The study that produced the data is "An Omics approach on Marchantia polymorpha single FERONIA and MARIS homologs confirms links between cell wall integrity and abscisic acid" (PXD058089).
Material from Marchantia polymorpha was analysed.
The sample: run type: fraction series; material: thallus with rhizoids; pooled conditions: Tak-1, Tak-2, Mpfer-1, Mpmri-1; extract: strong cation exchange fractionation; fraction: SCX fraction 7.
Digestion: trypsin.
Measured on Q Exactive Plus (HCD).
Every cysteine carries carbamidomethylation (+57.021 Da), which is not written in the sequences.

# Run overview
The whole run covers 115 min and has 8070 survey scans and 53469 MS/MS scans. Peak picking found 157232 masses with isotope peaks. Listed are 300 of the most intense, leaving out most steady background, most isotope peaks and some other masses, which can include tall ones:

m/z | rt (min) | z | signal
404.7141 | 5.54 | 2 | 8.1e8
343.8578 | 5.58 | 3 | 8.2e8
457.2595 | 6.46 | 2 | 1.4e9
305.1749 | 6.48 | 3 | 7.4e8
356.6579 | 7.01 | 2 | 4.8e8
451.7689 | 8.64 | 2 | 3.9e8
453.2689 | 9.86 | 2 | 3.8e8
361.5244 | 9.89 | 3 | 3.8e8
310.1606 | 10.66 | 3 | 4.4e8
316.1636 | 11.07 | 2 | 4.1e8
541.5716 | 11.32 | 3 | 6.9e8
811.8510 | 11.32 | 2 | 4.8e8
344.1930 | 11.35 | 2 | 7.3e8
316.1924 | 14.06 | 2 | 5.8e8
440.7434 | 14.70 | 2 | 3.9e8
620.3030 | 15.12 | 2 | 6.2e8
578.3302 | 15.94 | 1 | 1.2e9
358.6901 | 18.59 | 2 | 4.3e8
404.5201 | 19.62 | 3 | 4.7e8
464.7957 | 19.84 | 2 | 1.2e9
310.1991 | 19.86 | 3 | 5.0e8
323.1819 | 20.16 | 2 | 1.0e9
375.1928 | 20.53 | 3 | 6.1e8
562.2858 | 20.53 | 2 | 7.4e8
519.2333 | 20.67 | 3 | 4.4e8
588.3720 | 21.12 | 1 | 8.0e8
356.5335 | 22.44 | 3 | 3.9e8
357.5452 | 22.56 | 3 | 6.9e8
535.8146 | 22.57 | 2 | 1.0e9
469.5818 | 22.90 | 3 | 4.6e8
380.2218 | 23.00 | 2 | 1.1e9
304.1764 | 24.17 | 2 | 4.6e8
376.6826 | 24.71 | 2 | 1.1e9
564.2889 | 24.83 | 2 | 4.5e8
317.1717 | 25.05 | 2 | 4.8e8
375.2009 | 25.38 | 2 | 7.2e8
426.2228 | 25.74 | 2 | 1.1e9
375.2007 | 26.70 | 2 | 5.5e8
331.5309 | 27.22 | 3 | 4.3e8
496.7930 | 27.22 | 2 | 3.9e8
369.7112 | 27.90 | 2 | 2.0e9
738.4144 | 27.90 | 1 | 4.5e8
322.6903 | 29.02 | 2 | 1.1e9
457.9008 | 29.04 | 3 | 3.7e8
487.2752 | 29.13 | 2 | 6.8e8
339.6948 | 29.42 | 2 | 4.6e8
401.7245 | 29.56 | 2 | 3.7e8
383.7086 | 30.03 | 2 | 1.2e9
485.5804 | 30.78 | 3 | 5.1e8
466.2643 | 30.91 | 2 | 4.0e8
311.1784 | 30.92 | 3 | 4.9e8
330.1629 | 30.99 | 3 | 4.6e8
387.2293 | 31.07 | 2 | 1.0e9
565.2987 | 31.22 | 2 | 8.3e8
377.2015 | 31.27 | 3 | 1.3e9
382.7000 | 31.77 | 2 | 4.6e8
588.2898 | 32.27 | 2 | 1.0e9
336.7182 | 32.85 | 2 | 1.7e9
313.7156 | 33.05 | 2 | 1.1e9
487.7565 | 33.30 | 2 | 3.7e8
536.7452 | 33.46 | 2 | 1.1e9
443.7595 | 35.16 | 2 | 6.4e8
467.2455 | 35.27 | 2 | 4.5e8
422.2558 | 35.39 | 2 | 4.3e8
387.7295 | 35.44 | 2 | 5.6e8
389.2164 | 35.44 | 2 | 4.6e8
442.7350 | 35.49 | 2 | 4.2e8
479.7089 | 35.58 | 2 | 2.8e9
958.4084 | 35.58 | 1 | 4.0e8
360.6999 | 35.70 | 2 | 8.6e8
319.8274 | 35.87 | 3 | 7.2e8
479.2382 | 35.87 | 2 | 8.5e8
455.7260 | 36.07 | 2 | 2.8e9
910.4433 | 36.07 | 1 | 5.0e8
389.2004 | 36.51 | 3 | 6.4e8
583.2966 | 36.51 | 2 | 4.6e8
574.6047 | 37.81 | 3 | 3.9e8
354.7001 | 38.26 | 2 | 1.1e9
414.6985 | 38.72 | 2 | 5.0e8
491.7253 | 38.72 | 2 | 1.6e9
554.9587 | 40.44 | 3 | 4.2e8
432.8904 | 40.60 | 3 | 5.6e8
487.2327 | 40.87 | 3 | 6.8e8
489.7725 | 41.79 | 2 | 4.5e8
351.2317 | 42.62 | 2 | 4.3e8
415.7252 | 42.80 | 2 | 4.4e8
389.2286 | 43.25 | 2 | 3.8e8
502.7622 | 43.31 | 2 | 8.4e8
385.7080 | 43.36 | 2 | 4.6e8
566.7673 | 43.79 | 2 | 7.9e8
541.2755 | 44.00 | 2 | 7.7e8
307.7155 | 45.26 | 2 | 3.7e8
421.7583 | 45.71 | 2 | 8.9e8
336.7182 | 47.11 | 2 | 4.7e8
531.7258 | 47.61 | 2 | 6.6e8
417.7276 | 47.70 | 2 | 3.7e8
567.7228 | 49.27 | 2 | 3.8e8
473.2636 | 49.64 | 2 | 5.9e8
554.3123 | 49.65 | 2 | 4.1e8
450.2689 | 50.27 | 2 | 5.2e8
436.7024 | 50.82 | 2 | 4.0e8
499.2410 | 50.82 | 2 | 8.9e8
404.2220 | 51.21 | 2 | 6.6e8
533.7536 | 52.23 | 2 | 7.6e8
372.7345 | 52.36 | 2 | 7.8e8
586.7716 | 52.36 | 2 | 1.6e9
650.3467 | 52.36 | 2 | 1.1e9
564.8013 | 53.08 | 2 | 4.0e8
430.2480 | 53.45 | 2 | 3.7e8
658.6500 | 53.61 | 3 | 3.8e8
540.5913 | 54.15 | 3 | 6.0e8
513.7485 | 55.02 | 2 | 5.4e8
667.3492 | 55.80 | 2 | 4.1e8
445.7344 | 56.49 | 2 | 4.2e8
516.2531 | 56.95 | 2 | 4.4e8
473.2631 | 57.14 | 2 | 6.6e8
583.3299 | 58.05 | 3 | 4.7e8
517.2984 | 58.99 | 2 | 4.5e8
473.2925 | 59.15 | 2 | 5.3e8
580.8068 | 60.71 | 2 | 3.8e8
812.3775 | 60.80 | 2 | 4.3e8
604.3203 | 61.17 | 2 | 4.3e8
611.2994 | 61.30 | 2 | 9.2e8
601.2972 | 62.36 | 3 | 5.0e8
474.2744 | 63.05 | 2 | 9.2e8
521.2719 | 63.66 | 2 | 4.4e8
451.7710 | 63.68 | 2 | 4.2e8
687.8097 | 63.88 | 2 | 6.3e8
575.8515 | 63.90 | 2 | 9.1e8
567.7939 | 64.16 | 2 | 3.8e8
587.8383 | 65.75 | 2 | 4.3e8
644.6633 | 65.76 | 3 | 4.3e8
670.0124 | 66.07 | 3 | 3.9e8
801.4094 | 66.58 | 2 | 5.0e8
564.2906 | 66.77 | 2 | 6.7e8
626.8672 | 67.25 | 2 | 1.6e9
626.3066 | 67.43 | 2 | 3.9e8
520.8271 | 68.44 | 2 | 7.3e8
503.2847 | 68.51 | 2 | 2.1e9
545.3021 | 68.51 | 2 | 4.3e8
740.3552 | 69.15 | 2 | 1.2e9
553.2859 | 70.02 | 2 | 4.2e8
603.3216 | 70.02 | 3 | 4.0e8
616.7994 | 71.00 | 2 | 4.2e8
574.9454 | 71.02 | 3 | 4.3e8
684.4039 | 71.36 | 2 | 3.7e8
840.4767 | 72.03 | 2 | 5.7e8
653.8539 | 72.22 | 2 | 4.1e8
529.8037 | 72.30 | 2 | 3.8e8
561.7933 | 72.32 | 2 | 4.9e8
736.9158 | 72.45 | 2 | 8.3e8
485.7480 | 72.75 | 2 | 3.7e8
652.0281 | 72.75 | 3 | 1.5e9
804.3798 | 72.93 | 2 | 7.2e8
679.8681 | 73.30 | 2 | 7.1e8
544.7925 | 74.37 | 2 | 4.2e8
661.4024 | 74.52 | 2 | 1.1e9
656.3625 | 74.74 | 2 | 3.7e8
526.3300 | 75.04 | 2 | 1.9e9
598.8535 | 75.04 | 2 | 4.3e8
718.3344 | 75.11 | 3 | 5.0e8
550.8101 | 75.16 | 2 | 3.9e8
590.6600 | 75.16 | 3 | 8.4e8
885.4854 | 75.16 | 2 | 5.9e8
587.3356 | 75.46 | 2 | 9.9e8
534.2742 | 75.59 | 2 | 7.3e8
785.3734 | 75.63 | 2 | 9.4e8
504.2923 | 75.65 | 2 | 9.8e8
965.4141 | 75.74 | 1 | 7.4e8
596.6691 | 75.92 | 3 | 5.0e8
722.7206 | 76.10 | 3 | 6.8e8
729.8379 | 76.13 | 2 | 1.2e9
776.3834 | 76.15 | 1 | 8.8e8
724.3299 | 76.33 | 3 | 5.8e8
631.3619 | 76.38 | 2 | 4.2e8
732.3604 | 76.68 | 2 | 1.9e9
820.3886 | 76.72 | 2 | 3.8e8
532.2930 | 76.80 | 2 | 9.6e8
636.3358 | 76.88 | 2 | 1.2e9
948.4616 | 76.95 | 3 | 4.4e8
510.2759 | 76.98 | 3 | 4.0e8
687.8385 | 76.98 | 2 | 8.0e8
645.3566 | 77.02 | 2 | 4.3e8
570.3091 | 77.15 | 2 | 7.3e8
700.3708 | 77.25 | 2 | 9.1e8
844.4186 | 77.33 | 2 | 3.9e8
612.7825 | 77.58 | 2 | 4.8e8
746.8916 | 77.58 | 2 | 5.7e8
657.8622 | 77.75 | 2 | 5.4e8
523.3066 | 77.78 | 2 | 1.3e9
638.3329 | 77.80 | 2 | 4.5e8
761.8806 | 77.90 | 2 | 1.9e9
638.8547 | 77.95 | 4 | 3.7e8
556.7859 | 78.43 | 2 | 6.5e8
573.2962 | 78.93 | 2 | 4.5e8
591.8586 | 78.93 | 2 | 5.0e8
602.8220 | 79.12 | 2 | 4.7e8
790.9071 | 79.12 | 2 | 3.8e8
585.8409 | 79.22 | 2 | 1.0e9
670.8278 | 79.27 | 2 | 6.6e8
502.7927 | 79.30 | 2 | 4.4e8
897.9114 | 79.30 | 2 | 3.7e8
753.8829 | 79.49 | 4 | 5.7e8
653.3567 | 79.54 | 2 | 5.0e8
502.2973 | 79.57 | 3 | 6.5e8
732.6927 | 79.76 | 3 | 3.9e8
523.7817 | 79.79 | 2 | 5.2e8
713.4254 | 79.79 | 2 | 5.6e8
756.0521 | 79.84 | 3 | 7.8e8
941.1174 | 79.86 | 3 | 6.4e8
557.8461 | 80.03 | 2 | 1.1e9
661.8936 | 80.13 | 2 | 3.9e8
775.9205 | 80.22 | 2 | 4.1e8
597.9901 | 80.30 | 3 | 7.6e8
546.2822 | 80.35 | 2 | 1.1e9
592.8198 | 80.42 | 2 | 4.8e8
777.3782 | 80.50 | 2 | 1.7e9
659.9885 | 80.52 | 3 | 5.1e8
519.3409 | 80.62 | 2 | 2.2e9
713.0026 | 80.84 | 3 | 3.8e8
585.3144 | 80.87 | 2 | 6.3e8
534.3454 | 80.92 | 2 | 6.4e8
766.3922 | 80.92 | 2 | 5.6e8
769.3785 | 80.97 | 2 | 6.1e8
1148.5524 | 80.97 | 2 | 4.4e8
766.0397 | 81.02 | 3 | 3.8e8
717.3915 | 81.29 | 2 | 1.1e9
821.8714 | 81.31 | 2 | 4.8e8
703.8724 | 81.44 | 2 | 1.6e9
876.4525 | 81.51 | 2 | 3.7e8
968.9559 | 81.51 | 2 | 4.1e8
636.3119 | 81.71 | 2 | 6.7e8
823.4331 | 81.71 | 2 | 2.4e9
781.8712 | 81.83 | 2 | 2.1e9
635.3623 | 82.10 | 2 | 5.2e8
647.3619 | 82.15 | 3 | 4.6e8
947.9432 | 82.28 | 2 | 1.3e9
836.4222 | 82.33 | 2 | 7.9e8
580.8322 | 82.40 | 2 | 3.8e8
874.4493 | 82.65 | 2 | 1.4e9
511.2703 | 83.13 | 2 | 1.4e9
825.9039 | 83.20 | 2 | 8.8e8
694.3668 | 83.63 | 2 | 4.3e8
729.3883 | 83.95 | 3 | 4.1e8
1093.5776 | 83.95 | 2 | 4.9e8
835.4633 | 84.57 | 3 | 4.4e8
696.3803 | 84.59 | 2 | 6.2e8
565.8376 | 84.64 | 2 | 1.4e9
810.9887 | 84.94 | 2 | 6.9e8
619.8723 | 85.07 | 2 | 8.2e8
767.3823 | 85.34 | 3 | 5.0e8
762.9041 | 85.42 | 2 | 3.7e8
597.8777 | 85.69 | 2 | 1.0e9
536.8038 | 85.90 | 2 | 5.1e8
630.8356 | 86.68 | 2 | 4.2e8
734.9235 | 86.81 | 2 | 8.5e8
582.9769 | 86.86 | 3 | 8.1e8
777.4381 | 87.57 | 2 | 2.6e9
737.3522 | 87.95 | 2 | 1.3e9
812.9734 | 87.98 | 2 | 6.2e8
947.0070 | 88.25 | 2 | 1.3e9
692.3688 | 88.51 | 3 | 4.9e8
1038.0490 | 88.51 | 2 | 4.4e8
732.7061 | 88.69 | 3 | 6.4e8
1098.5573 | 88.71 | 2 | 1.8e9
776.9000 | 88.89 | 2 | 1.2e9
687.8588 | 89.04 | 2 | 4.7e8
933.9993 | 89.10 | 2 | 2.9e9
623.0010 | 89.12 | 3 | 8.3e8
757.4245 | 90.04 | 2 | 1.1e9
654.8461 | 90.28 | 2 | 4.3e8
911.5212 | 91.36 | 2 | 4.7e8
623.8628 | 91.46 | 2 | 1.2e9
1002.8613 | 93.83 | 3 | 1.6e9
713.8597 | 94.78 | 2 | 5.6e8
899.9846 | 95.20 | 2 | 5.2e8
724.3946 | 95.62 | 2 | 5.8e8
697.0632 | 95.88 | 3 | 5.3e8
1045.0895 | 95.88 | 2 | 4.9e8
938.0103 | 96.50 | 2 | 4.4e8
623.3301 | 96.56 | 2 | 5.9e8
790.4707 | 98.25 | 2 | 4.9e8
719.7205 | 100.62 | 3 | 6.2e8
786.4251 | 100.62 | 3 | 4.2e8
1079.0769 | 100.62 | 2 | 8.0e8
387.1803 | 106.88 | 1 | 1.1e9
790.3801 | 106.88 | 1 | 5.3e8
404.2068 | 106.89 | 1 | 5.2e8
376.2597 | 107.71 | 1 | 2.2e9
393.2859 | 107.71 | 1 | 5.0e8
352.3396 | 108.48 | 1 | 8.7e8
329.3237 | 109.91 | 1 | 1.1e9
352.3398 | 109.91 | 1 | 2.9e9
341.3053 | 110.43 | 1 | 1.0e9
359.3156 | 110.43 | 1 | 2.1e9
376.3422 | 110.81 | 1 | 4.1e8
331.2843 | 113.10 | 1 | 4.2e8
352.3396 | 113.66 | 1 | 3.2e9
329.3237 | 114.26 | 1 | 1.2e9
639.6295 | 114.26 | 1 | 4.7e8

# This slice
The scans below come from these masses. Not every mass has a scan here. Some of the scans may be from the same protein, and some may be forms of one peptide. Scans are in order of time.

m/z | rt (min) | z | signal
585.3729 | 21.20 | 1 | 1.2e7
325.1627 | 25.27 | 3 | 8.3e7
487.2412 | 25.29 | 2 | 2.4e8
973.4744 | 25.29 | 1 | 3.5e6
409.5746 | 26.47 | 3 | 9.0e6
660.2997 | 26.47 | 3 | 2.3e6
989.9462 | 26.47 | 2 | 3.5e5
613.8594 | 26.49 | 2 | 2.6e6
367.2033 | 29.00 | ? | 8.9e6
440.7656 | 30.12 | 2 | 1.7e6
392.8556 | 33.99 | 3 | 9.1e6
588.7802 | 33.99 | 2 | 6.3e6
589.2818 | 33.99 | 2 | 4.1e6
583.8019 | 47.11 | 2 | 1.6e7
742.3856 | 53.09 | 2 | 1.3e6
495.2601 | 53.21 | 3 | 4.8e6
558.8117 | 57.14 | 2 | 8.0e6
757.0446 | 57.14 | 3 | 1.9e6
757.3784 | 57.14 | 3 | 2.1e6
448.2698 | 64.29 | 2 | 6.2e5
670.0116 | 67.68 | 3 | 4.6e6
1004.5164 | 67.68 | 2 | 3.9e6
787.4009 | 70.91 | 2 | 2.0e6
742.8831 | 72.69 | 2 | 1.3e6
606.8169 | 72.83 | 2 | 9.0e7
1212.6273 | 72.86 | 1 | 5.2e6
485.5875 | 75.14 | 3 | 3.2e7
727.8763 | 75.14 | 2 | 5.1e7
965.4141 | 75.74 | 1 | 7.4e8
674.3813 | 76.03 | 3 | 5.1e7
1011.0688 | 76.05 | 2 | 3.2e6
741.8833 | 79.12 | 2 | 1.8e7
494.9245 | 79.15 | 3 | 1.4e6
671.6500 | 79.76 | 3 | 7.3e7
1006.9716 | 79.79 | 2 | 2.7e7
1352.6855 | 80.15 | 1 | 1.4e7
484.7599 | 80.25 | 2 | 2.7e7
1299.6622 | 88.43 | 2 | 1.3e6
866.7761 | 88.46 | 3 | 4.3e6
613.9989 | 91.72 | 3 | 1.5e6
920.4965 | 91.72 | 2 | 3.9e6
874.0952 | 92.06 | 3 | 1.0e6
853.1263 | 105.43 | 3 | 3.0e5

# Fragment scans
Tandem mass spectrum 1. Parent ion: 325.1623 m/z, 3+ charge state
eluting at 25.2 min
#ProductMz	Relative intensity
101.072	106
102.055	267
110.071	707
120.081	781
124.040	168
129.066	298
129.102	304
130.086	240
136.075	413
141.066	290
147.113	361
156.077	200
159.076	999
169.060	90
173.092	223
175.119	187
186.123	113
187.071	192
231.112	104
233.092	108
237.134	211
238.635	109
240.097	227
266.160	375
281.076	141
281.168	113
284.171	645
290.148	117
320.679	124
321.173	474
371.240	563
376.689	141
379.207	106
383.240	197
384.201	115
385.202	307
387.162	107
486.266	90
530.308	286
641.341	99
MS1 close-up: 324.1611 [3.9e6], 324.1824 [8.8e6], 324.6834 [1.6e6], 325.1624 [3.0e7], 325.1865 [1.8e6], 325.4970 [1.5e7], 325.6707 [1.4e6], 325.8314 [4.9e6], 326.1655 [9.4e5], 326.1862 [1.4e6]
Peptide call: DAEQFVHK, probability 0.99
Fragment matches:
immonium Q	101.072
immonium E	102.055
immonium H	110.071
immonium F	120.081
y1-H2O	129.102
y1-NH3	130.086
y1	147.113
a2	159.076
b2-H2O	169.060
b2	187.071
internal VH	237.134
y2-H2O	266.160
y2	284.171
y5-NH3^2	321.173
y3	383.240
internal FVH	384.201
y6-H2O^2	385.202
y4	530.308
y5-NH3	641.341

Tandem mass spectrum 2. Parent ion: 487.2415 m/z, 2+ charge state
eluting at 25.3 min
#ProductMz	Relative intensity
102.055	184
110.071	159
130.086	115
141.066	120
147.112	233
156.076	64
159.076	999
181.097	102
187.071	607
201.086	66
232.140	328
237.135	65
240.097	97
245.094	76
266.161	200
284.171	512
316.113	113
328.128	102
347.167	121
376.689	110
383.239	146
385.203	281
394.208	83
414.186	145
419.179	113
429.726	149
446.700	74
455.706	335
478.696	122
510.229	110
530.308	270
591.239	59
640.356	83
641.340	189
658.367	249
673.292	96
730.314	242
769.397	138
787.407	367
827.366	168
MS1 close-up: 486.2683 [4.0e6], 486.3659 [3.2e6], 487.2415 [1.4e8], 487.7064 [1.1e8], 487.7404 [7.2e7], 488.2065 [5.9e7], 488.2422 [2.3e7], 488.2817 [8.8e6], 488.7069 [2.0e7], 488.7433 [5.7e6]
Same neutral mass as scan 1, at another charge and at about the same time. Recurring here: scan 1's b2, y1, y2, y3 and y4.
Peptide call: DAEQFVHK, probability 0.99
Fragment matches:
immonium E	102.055
immonium H	110.071
y1-NH3	130.086
y1	147.112
a2	159.076
b2	187.071
internal AE	201.086
internal VH	237.135
y2-H2O	266.161
y2	284.171
b3	316.113
y3	383.239
y6-H2O^2	385.203
y6^2	394.208
b7^2	414.186
y7^2	429.726
y4	530.308
b5	591.239
y5-NH3	641.340
y5	658.367
y6-H2O	769.397
y6	787.407
b7	827.366
Looks chimeric with: M(ox)PGYYDGR [z=2] - y2 232.140, b2 245.094, y3 347.167, y4 510.229, y5 673.292, y6 730.314

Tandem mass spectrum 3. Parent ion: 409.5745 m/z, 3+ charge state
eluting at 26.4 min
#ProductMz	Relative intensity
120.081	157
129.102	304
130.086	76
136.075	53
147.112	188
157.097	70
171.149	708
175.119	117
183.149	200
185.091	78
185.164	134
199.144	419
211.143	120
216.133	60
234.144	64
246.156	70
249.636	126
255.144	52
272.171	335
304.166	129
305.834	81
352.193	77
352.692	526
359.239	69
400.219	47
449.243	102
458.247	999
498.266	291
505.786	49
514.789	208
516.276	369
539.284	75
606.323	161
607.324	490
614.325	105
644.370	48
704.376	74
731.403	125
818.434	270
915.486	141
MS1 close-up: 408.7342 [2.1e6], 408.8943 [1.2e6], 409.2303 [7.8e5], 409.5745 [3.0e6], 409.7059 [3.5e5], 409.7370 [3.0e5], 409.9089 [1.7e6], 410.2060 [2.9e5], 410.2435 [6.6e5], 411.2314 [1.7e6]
Peptide call: VVLPSSKPGQSK, probability 0.99
Fragment matches:
y1-H2O	129.102
y1-NH3	130.086
y1	147.112
internal PS-CO	157.097
a2	171.149
internal LP-CO	183.149
internal PS	185.091
b2	199.144
internal LP	211.143
y2-H2O	216.133
y2	234.144
y5-H2O^2	249.636
y9^3	305.834
internal PSSK	400.219
y9-H2O^2	449.243
y9^2	458.247
y5-H2O	498.266
y10-H2O^2	505.786
y10^2	514.789
y5	516.276
y6	644.370
y7	731.403
y8	818.434
y9	915.486

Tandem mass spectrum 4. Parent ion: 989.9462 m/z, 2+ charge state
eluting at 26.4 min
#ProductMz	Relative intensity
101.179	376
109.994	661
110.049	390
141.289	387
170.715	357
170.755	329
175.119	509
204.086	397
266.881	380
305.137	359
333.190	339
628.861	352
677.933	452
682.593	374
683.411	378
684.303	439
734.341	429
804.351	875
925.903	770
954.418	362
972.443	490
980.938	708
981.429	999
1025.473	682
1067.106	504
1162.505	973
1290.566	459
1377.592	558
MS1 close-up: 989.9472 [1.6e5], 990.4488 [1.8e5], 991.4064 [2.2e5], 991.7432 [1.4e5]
Peptide call: GAGSVTESQHYQSAQDSAR, probability 0.99
Fragment matches:
y1	175.119
y3	333.190
y7	734.341
y14^2	804.351
y17^2	925.903
b10	954.418
parent-H2O^2	980.938
parent-NH3^2	981.429
y9	1025.473
y10	1162.505
y11	1290.566
y12	1377.592

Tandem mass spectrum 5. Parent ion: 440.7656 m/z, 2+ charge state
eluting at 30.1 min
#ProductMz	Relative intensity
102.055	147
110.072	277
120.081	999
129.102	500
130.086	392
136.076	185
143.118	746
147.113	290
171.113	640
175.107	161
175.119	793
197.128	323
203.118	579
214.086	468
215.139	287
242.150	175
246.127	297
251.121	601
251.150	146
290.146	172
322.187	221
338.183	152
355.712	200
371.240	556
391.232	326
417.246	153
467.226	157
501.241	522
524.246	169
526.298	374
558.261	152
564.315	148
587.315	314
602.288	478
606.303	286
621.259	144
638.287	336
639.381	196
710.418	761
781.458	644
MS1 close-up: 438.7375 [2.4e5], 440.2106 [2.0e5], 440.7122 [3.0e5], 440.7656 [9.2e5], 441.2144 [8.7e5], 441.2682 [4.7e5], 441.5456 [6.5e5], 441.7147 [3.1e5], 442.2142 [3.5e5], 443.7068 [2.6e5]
Peptide call: VAALHLEK, probability 0.99
Fragment matches:
immonium E	102.055
immonium H	110.072
y1-H2O	129.102
y1-NH3	130.086
a2	143.118
y1	147.113
b2	171.113
b3	242.150
internal ALH	322.187
y6^2	355.712
y7^2	391.232
y4	526.298
y5	639.381
y6	710.418
y7	781.458

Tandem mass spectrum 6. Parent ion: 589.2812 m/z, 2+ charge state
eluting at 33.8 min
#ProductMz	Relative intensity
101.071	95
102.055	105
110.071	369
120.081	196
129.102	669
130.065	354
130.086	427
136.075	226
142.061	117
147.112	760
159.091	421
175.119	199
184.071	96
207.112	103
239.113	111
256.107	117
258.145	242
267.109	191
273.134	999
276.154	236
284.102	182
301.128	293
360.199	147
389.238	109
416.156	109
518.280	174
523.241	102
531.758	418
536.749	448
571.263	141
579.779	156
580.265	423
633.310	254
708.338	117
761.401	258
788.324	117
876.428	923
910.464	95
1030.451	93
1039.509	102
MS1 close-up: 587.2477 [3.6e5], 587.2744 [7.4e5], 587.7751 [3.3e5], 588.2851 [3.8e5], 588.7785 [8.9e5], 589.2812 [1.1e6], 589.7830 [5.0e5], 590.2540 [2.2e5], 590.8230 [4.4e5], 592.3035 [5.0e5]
Peptide call: NWDKDELEK with an M+1 precursor, probability 0.99
Fragment matches:
immonium E	102.055
y1-H2O	129.102
y1-NH3	130.086
y1	147.112
immonium W	159.091
y2-H2O	258.145
a2	273.134
y2	276.154
b2-NH3	284.102
b2	301.128
y3	389.238
b3	416.156
y4	518.280
y8-NH3^2	523.241
y8^2	531.758
parent-H2O^2	579.779
parent-NH3^2	580.265
y5	633.310
y6	761.401
b6	788.324
y7	876.428
b8	1030.451

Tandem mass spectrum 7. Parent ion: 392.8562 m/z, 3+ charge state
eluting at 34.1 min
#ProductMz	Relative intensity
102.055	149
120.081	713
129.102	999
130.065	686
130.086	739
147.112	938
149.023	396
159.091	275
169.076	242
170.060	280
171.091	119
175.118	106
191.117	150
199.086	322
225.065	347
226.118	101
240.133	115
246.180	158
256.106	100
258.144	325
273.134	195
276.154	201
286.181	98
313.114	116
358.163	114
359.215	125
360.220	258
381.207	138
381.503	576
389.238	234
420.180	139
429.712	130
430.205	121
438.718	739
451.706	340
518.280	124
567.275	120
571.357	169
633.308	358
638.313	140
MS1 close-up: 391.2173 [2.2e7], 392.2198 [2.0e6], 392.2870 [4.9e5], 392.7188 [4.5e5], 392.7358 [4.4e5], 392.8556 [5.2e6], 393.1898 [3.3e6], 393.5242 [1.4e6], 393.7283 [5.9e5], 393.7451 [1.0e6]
Peptide call: NWDKDELEK, probability 0.99
Fragment matches:
immonium E	102.055
y1-H2O	129.102
y1-NH3	130.086
y1	147.112
immonium W	159.091
y2-H2O	258.144
a2	273.134
y2	276.154
y6^2	381.207
y3	389.238
y7-H2O^2	429.712
y7-NH3^2	430.205
y7^2	438.718
y4	518.280
y5	633.308

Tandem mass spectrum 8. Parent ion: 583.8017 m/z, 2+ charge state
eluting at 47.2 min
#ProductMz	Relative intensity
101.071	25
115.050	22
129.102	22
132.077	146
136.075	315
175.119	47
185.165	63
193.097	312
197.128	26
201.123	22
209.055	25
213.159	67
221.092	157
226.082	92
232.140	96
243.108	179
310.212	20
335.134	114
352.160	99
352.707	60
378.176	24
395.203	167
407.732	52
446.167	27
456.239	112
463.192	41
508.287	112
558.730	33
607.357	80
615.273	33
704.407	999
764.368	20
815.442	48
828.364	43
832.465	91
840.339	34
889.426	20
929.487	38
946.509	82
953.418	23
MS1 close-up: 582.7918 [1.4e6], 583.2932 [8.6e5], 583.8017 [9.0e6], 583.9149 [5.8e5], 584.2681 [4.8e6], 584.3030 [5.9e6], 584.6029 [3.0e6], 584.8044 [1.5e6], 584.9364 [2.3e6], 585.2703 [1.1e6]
Peptide call: GYNQPVIYGR, probability 0.99
Fragment matches:
immonium Q	101.071
immonium Y	136.075
y1	175.119
internal VI-CO	185.165
a2	193.097
internal PV	197.128
internal VI	213.159
b2	221.092
y2	232.140
internal NQ	243.108
internal PVI	310.212
b3	335.134
y6^2	352.707
y3-NH3	378.176
y3	395.203
b4-NH3	446.167
b4	463.192
y4	508.287
y5	607.357
y6	704.407
y7-NH3	815.442
y7	832.465
y8-NH3	929.487
y8	946.509

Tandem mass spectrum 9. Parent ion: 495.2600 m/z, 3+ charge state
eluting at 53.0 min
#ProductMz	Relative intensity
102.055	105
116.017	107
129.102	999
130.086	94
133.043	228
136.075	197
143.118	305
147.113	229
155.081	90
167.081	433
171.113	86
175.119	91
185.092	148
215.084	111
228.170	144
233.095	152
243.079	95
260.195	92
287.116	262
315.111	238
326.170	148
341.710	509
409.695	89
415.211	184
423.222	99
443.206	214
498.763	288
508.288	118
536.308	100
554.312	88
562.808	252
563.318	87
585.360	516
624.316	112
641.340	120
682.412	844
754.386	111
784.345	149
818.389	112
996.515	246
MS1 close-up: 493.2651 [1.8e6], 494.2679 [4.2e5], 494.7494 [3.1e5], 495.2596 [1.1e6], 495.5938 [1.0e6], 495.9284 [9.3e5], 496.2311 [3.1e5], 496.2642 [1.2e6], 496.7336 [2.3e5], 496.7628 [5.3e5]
Peptide call: EMVKPGCPPEVLK, probability 0.99
Fragment matches:
a1	102.055
y1-H2O	129.102
y1-NH3	130.086
immonium C(cam)	133.043
y1	147.113
internal PG	155.081
internal VK	228.170
a2	233.095
b2-H2O	243.079
y2	260.195
internal PGC	315.111
internal PEV	326.170
y6^2	341.710
internal PPEV	423.222
internal KPGC	443.206
y9^2	498.763
internal PPEVL	536.308
y10^2	562.808
y5	585.360
b6-H2O	624.316
y6	682.412
b7-H2O	784.345
y9	996.515

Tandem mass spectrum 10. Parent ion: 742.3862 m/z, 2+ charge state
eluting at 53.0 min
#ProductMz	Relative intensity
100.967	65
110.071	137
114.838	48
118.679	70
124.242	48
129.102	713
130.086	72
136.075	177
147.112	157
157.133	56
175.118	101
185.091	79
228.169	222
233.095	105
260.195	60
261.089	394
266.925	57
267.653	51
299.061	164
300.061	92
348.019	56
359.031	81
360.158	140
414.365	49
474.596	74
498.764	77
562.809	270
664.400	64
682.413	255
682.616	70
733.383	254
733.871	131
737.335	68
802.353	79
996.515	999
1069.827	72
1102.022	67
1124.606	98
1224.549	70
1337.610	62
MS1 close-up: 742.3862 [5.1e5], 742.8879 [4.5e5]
The same neutral mass as scan 9, in a different charge state and at about the same time. The peaks in common include that scan's y1, y2, y6, y9, y9^2 and y10^2.
Peptide call: EMVKPGCPPEVLK, probability 0.99
Fragment matches:
y1-H2O	129.102
y1-NH3	130.086
y1	147.112
internal VK	228.169
a2	233.095
y2	260.195
b2	261.089
b3	360.158
y9^2	498.764
y10^2	562.809
y6-H2O	664.400
y6	682.413
parent-H2O^2	733.383
parent-NH3^2	733.871
b7	802.353
y9	996.515
y10	1124.606

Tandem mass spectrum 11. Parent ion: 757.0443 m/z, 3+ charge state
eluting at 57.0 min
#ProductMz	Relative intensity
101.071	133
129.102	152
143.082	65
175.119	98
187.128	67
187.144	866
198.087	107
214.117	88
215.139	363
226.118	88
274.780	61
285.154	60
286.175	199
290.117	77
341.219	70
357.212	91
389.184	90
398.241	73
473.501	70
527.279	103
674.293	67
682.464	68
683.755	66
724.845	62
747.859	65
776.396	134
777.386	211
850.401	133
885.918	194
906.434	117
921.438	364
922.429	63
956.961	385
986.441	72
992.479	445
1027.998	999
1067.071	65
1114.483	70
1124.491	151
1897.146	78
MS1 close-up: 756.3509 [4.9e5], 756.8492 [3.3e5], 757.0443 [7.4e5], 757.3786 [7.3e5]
Peptide call: TLAAAAAAEKEKEDVEDEGPPK, probability 0.90
Fragment matches:
y1-H2O	129.102
internal AA	143.082
a2	187.144
internal AAA	214.117
b2	215.139
internal AAAA	285.154
b3	286.175
y3	341.219
b4	357.212
y4	398.241
y5	527.279
y15^2	850.401
y16^2	885.918
y17^2	921.438
y18^2	956.961
y19^2	992.479
y20^2	1027.998
y10	1114.483

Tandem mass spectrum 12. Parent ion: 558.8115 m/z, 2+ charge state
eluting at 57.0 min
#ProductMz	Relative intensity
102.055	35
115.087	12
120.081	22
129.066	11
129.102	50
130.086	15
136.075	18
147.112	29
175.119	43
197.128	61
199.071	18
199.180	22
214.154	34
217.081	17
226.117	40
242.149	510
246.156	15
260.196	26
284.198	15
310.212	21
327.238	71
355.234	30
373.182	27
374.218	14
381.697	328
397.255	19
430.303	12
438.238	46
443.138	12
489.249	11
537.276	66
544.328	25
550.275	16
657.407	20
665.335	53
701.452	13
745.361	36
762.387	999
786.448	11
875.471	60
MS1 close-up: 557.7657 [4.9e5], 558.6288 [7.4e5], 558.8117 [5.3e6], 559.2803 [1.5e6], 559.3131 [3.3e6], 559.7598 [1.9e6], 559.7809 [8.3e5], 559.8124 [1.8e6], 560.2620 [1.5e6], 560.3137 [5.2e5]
Peptide call: AGLLPQYQAR, probability 0.99
Fragment matches:
b2	129.066
immonium Y	136.075
y1	175.119
a3	214.154
internal PQ	226.117
b3	242.149
y2	246.156
internal GLL	284.198
a4	327.238
b4	355.234
y6-NH3^2	373.182
y3	374.218
y6^2	381.697
y7^2	438.238
y4	537.276
y5	665.335
y6-NH3	745.361
y6	762.387
y7	875.471

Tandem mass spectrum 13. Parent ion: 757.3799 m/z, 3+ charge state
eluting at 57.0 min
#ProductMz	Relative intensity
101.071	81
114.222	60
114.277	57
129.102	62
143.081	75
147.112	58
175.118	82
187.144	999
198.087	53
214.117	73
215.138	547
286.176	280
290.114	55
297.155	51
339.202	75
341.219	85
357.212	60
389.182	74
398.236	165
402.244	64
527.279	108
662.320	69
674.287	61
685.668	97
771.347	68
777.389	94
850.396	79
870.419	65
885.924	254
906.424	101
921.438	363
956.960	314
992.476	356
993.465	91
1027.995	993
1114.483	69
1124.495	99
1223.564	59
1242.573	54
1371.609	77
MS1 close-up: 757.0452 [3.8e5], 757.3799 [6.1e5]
Peptide call: TLAAAAAAEKEKEDVEDEGPPK with an M+1 precursor, probability 0.99
Fragment matches:
y1-H2O	129.102
internal AA	143.081
y1	147.112
a2	187.144
internal AAA	214.117
b2	215.138
b3	286.176
b4-H2O	339.202
y3	341.219
b4	357.212
y4	398.236
y5	527.279
y20^3	685.668
y7	771.347
y15^2	850.396
y8	870.419
y16^2	885.924
y17^2	921.438
y18^2	956.960
y19^2	992.476
y20^2	1027.995
y10	1114.483
y11	1242.573
y12	1371.609

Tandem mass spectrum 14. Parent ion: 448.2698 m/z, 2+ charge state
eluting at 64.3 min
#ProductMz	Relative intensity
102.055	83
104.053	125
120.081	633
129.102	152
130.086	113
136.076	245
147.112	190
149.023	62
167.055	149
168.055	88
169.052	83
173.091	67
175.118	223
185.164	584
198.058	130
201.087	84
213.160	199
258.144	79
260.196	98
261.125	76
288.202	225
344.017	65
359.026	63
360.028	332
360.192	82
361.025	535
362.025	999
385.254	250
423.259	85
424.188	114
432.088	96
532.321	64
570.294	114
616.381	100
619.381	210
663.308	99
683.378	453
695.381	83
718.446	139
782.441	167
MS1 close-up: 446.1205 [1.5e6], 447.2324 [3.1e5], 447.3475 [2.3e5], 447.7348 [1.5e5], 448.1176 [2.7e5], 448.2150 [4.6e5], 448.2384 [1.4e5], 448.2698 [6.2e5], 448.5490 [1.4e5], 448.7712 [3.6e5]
Peptide call: IVIM(ox)YLK, probability 0.99
Fragment matches:
immonium M	104.053
y1-H2O	129.102
y1-NH3	130.086
immonium Y	136.076
y1	147.112
a2	185.164
b2	213.160
y2	260.196
internal VIM(ox)	360.192
y3	423.259
internal IM(ox)Y	424.188
y4	570.294
y5-CH4SO	619.381
y5	683.378
y6-CH4SO	718.446
y6	782.441

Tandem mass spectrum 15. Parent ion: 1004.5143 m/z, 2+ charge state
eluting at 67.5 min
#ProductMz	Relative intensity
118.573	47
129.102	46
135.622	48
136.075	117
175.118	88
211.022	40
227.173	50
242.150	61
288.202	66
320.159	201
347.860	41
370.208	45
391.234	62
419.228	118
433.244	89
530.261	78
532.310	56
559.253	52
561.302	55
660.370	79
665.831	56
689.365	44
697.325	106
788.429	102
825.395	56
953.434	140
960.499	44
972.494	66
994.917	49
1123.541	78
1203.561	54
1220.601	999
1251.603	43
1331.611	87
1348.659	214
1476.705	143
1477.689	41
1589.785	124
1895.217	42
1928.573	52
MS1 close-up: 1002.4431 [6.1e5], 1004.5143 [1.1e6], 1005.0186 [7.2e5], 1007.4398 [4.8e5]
Peptide call: VGYVLQQPGIQQGGSASYR, probability 0.99
Fragment matches:
a2	129.102
immonium Y	136.075
y1	175.118
internal LQ	242.150
b3	320.159
internal LQQ	370.208
a4	391.234
b4	419.228
internal GYVL	433.244
b5	532.310
b6	660.370
y13-H2O^2	665.831
y7	697.325
b7	788.429
y9	953.434
y11	1123.541
y12-NH3	1203.561
y12	1220.601
y13	1348.659
y14	1476.705
y15	1589.785

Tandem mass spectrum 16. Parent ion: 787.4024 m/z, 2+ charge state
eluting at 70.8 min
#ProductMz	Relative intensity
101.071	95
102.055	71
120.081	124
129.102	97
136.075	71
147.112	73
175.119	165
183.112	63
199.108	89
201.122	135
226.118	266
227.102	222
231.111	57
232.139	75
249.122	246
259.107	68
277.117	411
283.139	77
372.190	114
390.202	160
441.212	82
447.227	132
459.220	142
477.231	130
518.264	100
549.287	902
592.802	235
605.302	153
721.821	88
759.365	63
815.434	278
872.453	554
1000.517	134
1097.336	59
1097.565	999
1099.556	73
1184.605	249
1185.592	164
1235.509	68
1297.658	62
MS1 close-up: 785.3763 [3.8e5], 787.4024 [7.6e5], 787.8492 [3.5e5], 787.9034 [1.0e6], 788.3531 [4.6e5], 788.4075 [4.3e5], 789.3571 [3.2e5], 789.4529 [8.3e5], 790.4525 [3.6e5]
Peptide call: EFLSPQGPLSASQGR, probability 0.99
Fragment matches:
immonium Q	101.071
a1	102.055
immonium F	120.081
y1	175.119
internal LS-H2O	183.112
internal LS	201.122
internal PQ	226.118
y2	232.139
a2	249.122
b2-H2O	259.107
b2	277.117
internal PQG	283.139
b3-H2O	372.190
b3	390.202
y4	447.227
b4-H2O	459.220
b4	477.231
y5	518.264
y11^2	549.287
y12^2	592.802
y6	605.302
b7	759.365
y8	815.434
y9	872.453
y10	1000.517
y11	1097.565
y12	1184.605

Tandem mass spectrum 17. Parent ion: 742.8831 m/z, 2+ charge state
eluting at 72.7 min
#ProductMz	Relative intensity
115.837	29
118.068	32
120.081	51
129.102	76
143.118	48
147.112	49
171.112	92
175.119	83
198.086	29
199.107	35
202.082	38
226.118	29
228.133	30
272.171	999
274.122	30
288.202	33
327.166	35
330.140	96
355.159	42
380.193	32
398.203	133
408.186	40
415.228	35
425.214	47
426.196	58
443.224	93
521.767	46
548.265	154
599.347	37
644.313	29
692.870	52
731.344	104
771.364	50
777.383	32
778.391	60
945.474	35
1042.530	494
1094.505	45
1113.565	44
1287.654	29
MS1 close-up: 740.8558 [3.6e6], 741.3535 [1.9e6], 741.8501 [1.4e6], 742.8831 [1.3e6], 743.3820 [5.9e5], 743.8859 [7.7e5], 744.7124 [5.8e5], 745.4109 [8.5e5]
Peptide call: LGSNAPTISWADPR, probability 0.90
Fragment matches:
a2	143.118
b2	171.112
y1	175.119
internal PT	199.107
internal SN	202.082
y2	272.171
internal GSNA	330.140
b4-NH3	355.159
a5	415.228
b5-H2O	425.214
b5-NH3	426.196
b5	443.224
y9^2	521.767
y5	644.313
y6	731.344
y8	945.474
y9	1042.530
y10	1113.565

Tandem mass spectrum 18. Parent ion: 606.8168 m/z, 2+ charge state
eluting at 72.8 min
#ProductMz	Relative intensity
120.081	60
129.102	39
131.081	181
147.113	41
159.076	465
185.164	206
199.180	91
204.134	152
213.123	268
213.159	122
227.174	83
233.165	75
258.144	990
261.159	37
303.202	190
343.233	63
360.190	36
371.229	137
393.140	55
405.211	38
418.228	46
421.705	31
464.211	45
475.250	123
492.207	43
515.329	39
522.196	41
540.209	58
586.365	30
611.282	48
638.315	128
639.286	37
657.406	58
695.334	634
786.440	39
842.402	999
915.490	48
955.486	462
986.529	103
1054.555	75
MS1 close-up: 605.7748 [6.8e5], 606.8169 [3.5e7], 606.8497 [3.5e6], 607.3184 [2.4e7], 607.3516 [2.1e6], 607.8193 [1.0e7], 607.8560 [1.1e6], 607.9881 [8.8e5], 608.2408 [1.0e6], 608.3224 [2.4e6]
Peptide call: SAVIFGYGDVGK, probability 0.99
Fragment matches:
immonium F	120.081
y1-H2O	129.102
a2	131.081
y1	147.113
b2	159.076
internal VI-CO	185.164
y2	204.134
internal VI	213.159
internal IF-CO	233.165
b3	258.144
internal IF	261.159
y3	303.202
a4	343.233
b4	371.229
internal GYGD	393.140
y4	418.228
y8^2	421.705
y5	475.250
y6	638.315
y7	695.334
y8	842.402
y9	955.486
y10	1054.555
Looks chimeric with: LLAEEAAGIVAR [z=2] - b2 227.174, y5 515.329, y6 586.365, y7 657.406, y8 786.440, y9 915.490, y10 986.529

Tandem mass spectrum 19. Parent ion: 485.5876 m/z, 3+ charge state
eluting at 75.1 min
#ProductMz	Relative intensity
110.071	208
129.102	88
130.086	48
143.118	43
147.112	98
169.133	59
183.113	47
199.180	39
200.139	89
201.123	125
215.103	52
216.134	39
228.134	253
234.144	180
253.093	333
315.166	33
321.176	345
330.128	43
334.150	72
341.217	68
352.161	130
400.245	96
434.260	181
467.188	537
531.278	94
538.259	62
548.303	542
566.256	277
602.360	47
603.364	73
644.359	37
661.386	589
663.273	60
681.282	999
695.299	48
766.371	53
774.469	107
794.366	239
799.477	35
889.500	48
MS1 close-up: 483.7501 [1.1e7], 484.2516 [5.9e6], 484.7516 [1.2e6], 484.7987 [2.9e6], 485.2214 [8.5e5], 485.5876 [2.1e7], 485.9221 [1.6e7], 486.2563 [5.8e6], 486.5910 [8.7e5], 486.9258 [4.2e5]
Peptide call: HDVDVDILNLSSK, probability 0.99
Fragment matches:
immonium H	110.071
y1-H2O	129.102
y1-NH3	130.086
y1	147.112
internal LS-H2O	183.113
internal LN-CO	200.139
internal LS	201.123
internal DV	215.103
y2-H2O	216.134
internal LN	228.134
y2	234.144
b2	253.093
internal NLS	315.166
y3	321.176
internal DVD	330.128
b3-H2O	334.150
internal ILN	341.217
b3	352.161
y4	434.260
b4	467.188
y5-NH3	531.278
a5	538.259
y5	548.303
b5	566.256
y6-NH3	644.359
y6	661.386
b6-H2O	663.273
b6	681.282
a7	766.371
y7	774.469
b7	794.366
y8	889.500

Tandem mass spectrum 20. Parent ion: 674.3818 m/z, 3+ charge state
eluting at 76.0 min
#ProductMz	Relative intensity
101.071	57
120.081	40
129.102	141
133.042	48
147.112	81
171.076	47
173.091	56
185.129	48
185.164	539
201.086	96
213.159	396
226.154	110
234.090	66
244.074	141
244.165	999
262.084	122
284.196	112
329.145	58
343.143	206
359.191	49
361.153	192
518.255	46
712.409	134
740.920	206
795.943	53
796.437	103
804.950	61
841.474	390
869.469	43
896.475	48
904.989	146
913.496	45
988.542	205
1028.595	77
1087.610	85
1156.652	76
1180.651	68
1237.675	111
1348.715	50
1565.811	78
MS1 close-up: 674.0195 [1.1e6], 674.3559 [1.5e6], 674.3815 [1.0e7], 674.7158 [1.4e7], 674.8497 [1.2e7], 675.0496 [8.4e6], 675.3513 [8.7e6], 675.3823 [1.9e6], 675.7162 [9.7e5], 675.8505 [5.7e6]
Peptide call: VLAEQGPGIQSVELLKDPK, probability 0.99
Fragment matches:
immonium Q	101.071
y1-H2O	129.102
y1	147.112
internal AE-CO	173.091
internal LA	185.129
a2	185.164
internal AE	201.086
b2	213.159
y2-H2O	226.154
y2	244.165
b3	284.196
internal AEQ	329.145
y3	359.191
y13^2	712.409
y14^2	740.920
y15-H2O^2	795.943
y15-NH3^2	796.437
y15^2	804.950
y16^2	869.469
y17-NH3^2	896.475
y17^2	904.989
y9	1028.595
y10	1156.652

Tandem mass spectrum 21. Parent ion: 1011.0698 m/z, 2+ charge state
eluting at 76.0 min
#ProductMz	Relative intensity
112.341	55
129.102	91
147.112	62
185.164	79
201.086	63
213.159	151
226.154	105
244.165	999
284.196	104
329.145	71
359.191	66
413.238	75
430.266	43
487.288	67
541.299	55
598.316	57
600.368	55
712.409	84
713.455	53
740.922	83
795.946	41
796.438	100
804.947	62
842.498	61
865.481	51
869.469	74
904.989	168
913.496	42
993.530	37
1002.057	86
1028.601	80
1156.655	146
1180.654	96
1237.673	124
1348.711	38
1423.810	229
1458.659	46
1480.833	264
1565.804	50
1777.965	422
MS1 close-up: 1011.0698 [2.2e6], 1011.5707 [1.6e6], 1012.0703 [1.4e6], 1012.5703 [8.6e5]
Same neutral mass as scan 20, at another charge and at about the same time. The peaks in common include scan 20's y3, y9, y10, y13^2, y14^2, y15^2, y16^2 and y17^2.
Peptide call: VLAEQGPGIQSVELLKDPK, probability 0.99
Fragment matches:
y1-H2O	129.102
y1	147.112
a2	185.164
internal AE	201.086
b2	213.159
y2-H2O	226.154
y2	244.165
b3	284.196
internal AEQ	329.145
y3	359.191
b4	413.238
y4	487.288
b5	541.299
b6	598.316
y5	600.368
y13^2	712.409
y6	713.455
y14^2	740.922
y15-H2O^2	795.946
y15-NH3^2	796.438
y15^2	804.947
y7	842.498
b9	865.481
y16^2	869.469
y17^2	904.989
b10	993.530
parent-H2O^2	1002.057
y9	1028.601
y10	1156.655
y13	1423.810
y14	1480.833
b17	1777.965

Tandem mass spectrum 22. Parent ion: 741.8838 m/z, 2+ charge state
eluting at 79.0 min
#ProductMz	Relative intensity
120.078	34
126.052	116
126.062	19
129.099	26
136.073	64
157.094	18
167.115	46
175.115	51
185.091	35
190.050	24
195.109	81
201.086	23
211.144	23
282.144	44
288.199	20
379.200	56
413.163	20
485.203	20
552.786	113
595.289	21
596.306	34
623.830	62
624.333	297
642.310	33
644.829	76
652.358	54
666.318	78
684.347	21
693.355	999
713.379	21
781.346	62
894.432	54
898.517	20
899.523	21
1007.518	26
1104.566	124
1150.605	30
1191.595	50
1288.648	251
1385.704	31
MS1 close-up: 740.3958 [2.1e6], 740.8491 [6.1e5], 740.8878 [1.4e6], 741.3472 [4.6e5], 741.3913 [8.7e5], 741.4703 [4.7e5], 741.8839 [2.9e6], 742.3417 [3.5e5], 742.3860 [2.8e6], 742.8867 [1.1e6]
Peptide call: PPPSPLIDASEFGR, probability 0.99
Fragment matches:
immonium F	120.078
internal PS	185.091
b2	195.109
internal PL	211.144
internal PPS	282.144
b4	379.200
y10^2	552.786
y5	595.289
y11^2	596.306
y12^2	644.829
y6	666.318
y13-H2O^2	684.347
y13^2	693.355
y7	781.346
y8	894.432
y9	1007.518
b11	1104.566
y11	1191.595
y12	1288.648
y13	1385.704

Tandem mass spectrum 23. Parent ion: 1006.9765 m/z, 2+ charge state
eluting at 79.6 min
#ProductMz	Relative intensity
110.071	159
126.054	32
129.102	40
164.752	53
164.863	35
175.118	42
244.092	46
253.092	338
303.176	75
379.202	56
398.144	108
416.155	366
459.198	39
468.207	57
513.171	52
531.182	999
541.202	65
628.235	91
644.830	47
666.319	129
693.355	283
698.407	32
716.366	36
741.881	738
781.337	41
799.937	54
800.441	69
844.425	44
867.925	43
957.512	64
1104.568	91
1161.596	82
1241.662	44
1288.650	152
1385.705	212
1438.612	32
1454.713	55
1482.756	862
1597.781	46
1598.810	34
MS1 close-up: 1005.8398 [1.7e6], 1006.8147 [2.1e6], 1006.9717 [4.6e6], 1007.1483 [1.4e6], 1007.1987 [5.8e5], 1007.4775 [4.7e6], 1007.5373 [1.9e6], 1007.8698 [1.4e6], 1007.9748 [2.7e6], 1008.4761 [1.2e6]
Relative to scan 22, the neutral mass is about 530.19 Da heavier. The peaks in common include that scan's y6, y12, y12^2, y13 and y13^2.
Peptide call: DYHDPPPSPLIDASEFGR, probability 0.90
Fragment matches:
immonium H	110.071
y1	175.118
internal HD	253.092
b3-H2O	398.144
b3	416.155
b4-H2O	513.171
b4	531.182
b5	628.235
y12^2	644.830
y6	666.319
y13^2	693.355
y14^2	741.881
y16^2	867.925
y10	1104.568
y12	1288.650
y13	1385.705
y14	1482.756
y15	1597.781

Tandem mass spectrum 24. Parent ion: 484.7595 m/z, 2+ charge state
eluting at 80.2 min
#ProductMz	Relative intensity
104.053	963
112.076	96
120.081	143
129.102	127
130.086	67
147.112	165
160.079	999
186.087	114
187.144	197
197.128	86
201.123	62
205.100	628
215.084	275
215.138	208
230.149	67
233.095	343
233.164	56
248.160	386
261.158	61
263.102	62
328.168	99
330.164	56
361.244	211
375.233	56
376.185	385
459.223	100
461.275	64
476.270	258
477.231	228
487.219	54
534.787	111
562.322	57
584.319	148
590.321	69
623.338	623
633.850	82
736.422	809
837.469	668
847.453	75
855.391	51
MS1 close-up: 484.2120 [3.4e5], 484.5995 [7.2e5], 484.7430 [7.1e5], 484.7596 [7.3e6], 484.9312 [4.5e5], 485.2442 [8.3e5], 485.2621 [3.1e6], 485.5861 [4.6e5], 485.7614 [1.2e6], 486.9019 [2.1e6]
Peptide call: MTLFDITK, probability 0.99
Fragment matches:
immonium M	104.053
immonium F	120.081
y1-H2O	129.102
y1-NH3	130.086
y1	147.112
internal TL-CO	187.144
internal TL-H2O	197.128
a2	205.100
b2-H2O	215.084
internal TL	215.138
y2-H2O	230.149
b2	233.095
internal LF-CO	233.164
y2	248.160
internal LF	261.158
internal FD	263.102
b3-H2O	328.168
internal DIT	330.164
y3	361.244
internal LFD	376.185
y4	476.270
internal TLFD	477.231
y5	623.338
y6	736.422
y7	837.469

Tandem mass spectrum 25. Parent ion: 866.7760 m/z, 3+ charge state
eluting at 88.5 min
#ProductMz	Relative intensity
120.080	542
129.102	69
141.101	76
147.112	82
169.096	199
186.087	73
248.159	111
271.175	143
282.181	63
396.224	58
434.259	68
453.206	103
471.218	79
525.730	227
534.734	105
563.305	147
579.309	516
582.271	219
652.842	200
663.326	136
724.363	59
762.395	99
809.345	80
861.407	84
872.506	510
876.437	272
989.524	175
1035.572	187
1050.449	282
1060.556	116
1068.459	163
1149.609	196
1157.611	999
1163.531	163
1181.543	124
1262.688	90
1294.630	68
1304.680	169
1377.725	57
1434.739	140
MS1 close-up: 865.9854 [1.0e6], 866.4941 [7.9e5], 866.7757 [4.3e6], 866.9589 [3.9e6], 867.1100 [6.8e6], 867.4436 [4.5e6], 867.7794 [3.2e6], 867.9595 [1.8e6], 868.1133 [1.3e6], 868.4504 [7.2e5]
Peptide call: LYQM(ox)QETGTLLFPAINVNDSVTK, probability 0.99
Fragment matches:
immonium F	120.080
y1-H2O	129.102
internal PA-CO	141.101
y1	147.112
internal PA	169.096
y2	248.159
internal PAI	282.181
internal PAIN	396.224
y4	434.259
y11^2	579.309
y12^2	652.842
y6	663.326
y7	762.395
b6	809.345
y8	876.437
y9	989.524
b9-H2O	1050.449
y10	1060.556
b9	1068.459
y11	1157.611
b10-H2O	1163.531
b10	1181.543
b11	1294.630
y12	1304.680
Looks chimeric with: AGGLGDLNYPLVSDLTK [z=2] - b3 186.087, b6 471.218, b9 861.407, y8 872.506, y9 1035.572, y10 1149.609, y11 1262.688, y12 1377.725, y13 1434.739

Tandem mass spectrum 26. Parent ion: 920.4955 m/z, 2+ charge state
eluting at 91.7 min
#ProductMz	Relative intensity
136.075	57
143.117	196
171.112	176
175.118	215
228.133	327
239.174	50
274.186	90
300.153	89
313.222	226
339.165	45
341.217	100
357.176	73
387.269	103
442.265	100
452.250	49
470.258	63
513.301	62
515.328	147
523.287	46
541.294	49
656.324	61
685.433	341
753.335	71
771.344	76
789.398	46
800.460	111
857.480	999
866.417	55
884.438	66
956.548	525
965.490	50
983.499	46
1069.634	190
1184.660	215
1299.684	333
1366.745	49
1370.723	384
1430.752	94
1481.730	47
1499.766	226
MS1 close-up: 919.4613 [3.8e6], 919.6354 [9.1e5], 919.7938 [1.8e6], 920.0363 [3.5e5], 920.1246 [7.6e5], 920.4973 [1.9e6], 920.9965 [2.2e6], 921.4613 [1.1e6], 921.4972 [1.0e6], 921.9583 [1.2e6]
Peptide call: GLGLEADDLVGDGIQLVR, probability 0.99
Fragment matches:
a2	143.117
b2	171.112
y1	175.118
b3	228.133
y2	274.186
internal GLE	300.153
a4	313.222
b4	341.217
y3	387.269
a5	442.265
b5-H2O	452.250
b5	470.258
a6	513.301
y4	515.328
b6-H2O	523.287
b6	541.294
b7	656.324
y6	685.433
b8-H2O	753.335
b8	771.344
y7	800.460
y8	857.480
b9-H2O	866.417
b9	884.438
y9	956.548
b10-H2O	965.490
b10	983.499
y10	1069.634
y11	1184.660
y12	1299.684
y13	1370.723
y14	1499.766

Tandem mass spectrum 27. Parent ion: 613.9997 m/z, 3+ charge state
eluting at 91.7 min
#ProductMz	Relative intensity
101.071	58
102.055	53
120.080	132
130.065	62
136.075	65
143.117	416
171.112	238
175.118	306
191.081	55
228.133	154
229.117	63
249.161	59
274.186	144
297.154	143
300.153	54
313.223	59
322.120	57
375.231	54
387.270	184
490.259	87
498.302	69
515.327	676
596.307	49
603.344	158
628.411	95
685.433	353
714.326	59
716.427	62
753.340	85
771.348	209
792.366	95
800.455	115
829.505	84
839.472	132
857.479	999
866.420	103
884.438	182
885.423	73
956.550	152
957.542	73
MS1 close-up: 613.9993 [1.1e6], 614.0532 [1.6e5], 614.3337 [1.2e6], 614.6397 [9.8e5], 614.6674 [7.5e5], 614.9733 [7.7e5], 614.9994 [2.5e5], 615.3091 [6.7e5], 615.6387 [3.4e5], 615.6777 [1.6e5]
The same neutral mass as scan 26, at another charge and at about the same time. The peaks in common include that scan's y1, y2, y3, y4, y6, y7, y8 and y9.
Peptide call: GLGLEADDLVGDGIQLVR, probability 0.99
Fragment matches:
immonium Q	101.071
immonium E	102.055
a2	143.117
b2	171.112
y1	175.118
b3	228.133
internal DL	229.117
y2	274.186
internal GLE	300.153
y3	387.270
y4-NH3	498.302
y4	515.327
y5	628.411
y6	685.433
b8-H2O	753.340
b8	771.348
y7	800.455
y8-H2O	839.472
y8	857.479
b9-H2O	866.420
b9	884.438
y9	956.550
Looks chimeric with: TYM(ox)PEM(ox)VELLIDSIR [z=3] - y3 375.231, y4 490.259, y5 603.344, y6 716.427, y7 829.505

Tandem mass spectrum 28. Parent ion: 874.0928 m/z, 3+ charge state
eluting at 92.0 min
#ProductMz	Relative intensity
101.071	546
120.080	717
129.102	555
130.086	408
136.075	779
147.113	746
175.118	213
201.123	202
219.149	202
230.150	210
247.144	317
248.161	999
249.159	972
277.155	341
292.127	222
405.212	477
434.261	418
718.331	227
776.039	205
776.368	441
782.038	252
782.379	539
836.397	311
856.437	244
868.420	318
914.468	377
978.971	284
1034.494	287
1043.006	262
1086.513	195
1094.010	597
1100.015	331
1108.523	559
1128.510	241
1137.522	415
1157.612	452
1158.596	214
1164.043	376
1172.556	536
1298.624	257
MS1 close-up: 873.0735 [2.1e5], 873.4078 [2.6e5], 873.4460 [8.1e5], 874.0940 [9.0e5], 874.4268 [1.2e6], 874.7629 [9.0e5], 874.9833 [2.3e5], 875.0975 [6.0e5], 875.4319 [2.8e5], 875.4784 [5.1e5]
Peptide call: LYQMQETGTLLFPAINVNDSVTK with a calcium ion in place of two protons (+37.947 Da); the site is not settled, probability 0.40; anything else, probability 0.60
Fragment matches:
immonium Q	101.071
immonium F	120.080
y1-H2O	129.102
y1-NH3	130.086
immonium Y	136.075
y1	147.113
internal VT	201.123
y2-H2O	230.150
y2	248.161
a2	249.159
b2	277.155
internal YQ	292.127
b3	405.212
y4	434.261
y21^3	782.038
y21^3+i	782.379
y22^3	836.397
parent-NH3^3	868.420
y18^2	978.971
y19-NH3^2	1034.494
y19^2	1043.006
y20-NH3^2	1100.015
y20^2	1108.523
y11	1157.612
y21-NH3^2	1164.043
y21^2	1172.556

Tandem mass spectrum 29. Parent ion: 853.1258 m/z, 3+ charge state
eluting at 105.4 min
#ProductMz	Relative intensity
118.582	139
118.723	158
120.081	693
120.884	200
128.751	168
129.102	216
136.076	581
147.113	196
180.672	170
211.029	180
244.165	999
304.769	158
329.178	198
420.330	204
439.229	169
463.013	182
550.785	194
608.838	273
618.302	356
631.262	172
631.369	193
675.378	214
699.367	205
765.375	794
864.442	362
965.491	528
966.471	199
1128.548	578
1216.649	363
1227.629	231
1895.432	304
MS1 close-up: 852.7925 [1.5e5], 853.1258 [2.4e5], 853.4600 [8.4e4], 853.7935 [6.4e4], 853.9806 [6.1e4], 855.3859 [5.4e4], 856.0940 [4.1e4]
Peptide call: GTGLGAEIIGTFVLVYTVFSATDPK with an M+1 precursor, probability 0.90
Fragment matches:
immonium F	120.081
y1-H2O	129.102
immonium Y	136.076
y1	147.113
y2	244.165
b4	329.178
b6-H2O	439.229
y6	618.302
b8	699.367
y7	765.375
y8	864.442
y9	965.491
y10	1128.548
b13	1216.649
y11	1227.629

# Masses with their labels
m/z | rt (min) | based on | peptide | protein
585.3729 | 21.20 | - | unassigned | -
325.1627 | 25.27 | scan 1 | DAEQFVHK | Uncharacterized protein (A0A176VS93)
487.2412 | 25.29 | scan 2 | DAEQFVHK | Uncharacterized protein (A0A176VS93)
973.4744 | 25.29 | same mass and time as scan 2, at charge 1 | DAEQFVHK | Uncharacterized protein (A0A176VS93)
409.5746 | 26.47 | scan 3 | VVLPSSKPGQSK | RRM domain-containing protein (A0A176VJX5)
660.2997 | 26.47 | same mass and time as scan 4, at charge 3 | GAGSVTESQHYQSAQDSAR | Auxin-responsive protein (A0A176VSG9)
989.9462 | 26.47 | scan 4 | GAGSVTESQHYQSAQDSAR | Auxin-responsive protein (A0A176VSG9)
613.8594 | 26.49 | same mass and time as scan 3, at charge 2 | VVLPSSKPGQSK | RRM domain-containing protein (A0A176VJX5)
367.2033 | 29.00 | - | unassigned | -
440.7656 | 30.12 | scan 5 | VAALHLEK | Adenosylhomocysteinase (A0A176W2L4)
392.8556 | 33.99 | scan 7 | NWDKDELEK | RRM domain-containing protein (A0A176VJX5)
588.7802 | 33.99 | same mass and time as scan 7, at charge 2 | NWDKDELEK | RRM domain-containing protein (A0A176VJX5)
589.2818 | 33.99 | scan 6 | NWDKDELEK with an M+1 precursor | RRM domain-containing protein (A0A176VJX5)
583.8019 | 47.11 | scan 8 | GYNQPVIYGR | RRM domain-containing protein (A0A176VJX5)
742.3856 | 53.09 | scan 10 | EMVKPGCPPEVLK | Probable ATP-dependent 6-phosphofructokinase (A0A176WNN5)
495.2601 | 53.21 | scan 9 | EMVKPGCPPEVLK | Probable ATP-dependent 6-phosphofructokinase (A0A176WNN5)
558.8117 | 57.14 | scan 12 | AGLLPQYQAR | RRM domain-containing protein (A0A176VJX5)
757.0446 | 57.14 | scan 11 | TLAAAAAAEKEKEDVEDEGPPK | Uncharacterized protein (A0AAF6AW17)
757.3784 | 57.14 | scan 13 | TLAAAAAAEKEKEDVEDEGPPK with an M+1 precursor | Uncharacterized protein (A0AAF6AW17)
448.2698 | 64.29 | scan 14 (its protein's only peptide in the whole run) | IVIM(ox)YLK | Uncharacterized protein (A0AAF6B0B6) (rests on one peptide)
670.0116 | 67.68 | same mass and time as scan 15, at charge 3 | VGYVLQQPGIQQGGSASYR | RRM domain-containing protein (A0A176VJX5)
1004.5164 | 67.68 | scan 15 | VGYVLQQPGIQQGGSASYR | RRM domain-containing protein (A0A176VJX5)
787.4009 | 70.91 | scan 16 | EFLSPQGPLSASQGR | Auxin-responsive protein (A0A176VSG9)
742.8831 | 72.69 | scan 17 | LGSNAPTISWADPR | RRM domain-containing protein (A0A176VJX5)
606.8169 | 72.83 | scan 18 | SAVIFGYGDVGK | Adenosylhomocysteinase (A0A176W2L4)
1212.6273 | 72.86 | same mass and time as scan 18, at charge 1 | SAVIFGYGDVGK | Adenosylhomocysteinase (A0A176W2L4)
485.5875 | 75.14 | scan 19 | HDVDVDILNLSSK | Probable ATP-dependent 6-phosphofructokinase (A0A176WNN5)
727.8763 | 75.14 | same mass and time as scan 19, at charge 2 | HDVDVDILNLSSK | Probable ATP-dependent 6-phosphofructokinase (A0A176WNN5)
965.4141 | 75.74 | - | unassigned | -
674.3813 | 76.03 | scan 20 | VLAEQGPGIQSVELLKDPK | RRM domain-containing protein (A0A176VJX5)
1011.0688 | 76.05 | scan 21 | VLAEQGPGIQSVELLKDPK | RRM domain-containing protein (A0A176VJX5)
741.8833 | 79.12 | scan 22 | PPPSPLIDASEFGR | Uncharacterized protein (A0A176VS93)
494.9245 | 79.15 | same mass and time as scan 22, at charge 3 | PPPSPLIDASEFGR | Uncharacterized protein (A0A176VS93)
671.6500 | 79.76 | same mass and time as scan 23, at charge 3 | DYHDPPPSPLIDASEFGR | Uncharacterized protein (A0A176VS93)
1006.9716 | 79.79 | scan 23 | DYHDPPPSPLIDASEFGR | Uncharacterized protein (A0A176VS93)
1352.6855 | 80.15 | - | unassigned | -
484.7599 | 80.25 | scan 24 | MTLFDITK | Probable ATP-dependent 6-phosphofructokinase (A0A176WNN5)
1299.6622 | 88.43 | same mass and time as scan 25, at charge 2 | LYQM(ox)QETGTLLFPAINVNDSVTK | Adenosylhomocysteinase (A0A176W2L4)
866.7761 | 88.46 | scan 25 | LYQM(ox)QETGTLLFPAINVNDSVTK | Adenosylhomocysteinase (A0A176W2L4)
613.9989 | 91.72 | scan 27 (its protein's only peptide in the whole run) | GLGLEADDLVGDGIQLVR | Starch synthase, chloroplastic/amyloplastic (A0AAF6ATI1) (rests on one peptide)
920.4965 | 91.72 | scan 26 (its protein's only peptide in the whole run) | GLGLEADDLVGDGIQLVR | Starch synthase, chloroplastic/amyloplastic (A0AAF6ATI1) (rests on one peptide)
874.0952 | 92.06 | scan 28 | LYQMQETGTLLFPAINVNDSVTK with a calcium ion in place of two protons (+37.947 Da); the site is not settled (only a guess) | Adenosylhomocysteinase (A0A176W2L4), if the peptide is right
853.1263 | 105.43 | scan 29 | GTGLGAEIIGTFVLVYTVFSATDPK with an M+1 precursor | Uncharacterized protein (A0A176VS93)

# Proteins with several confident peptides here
- Scans 1, 2, 22, 23 and 29: 4 peptides of Uncharacterized protein (AXG93_3109s1020, A0A176VS93). These scans cover residues 9-34 and 238-262 of its 474 residues.
- Scans 3, 6, 7, 8, 12, 15, 17, 20 and 21: 7 peptides of RRM domain-containing protein (AXG93_154s1260, A0A176VJX5). These scans cover residues 307-334, 367-380, 421-432, 488-497, 518-527 and 546-564 of its 602 residues.
- Scans 4 and 16: 2 peptides of Auxin-responsive protein (AXG93_3340s1110, A0A176VSG9). These scans cover residues 229-247 and 622-636 of its 783 residues.
- Scans 5, 18 and 25: 3 peptides of Adenosylhomocysteinase (AXG93_4360s1170, A0A176W2L4). These scans cover residues 328-350, 379-390 and 562-569 of its 600 residues. Scan 28 may belong here too.
- Scans 9, 10, 19 and 24: 3 peptides of Probable ATP-dependent 6-phosphofructokinase (AXG93_2528s1340, A0A176WNN5). These scans cover residues 297-304, 349-361 and 581-593 of its 620 residues.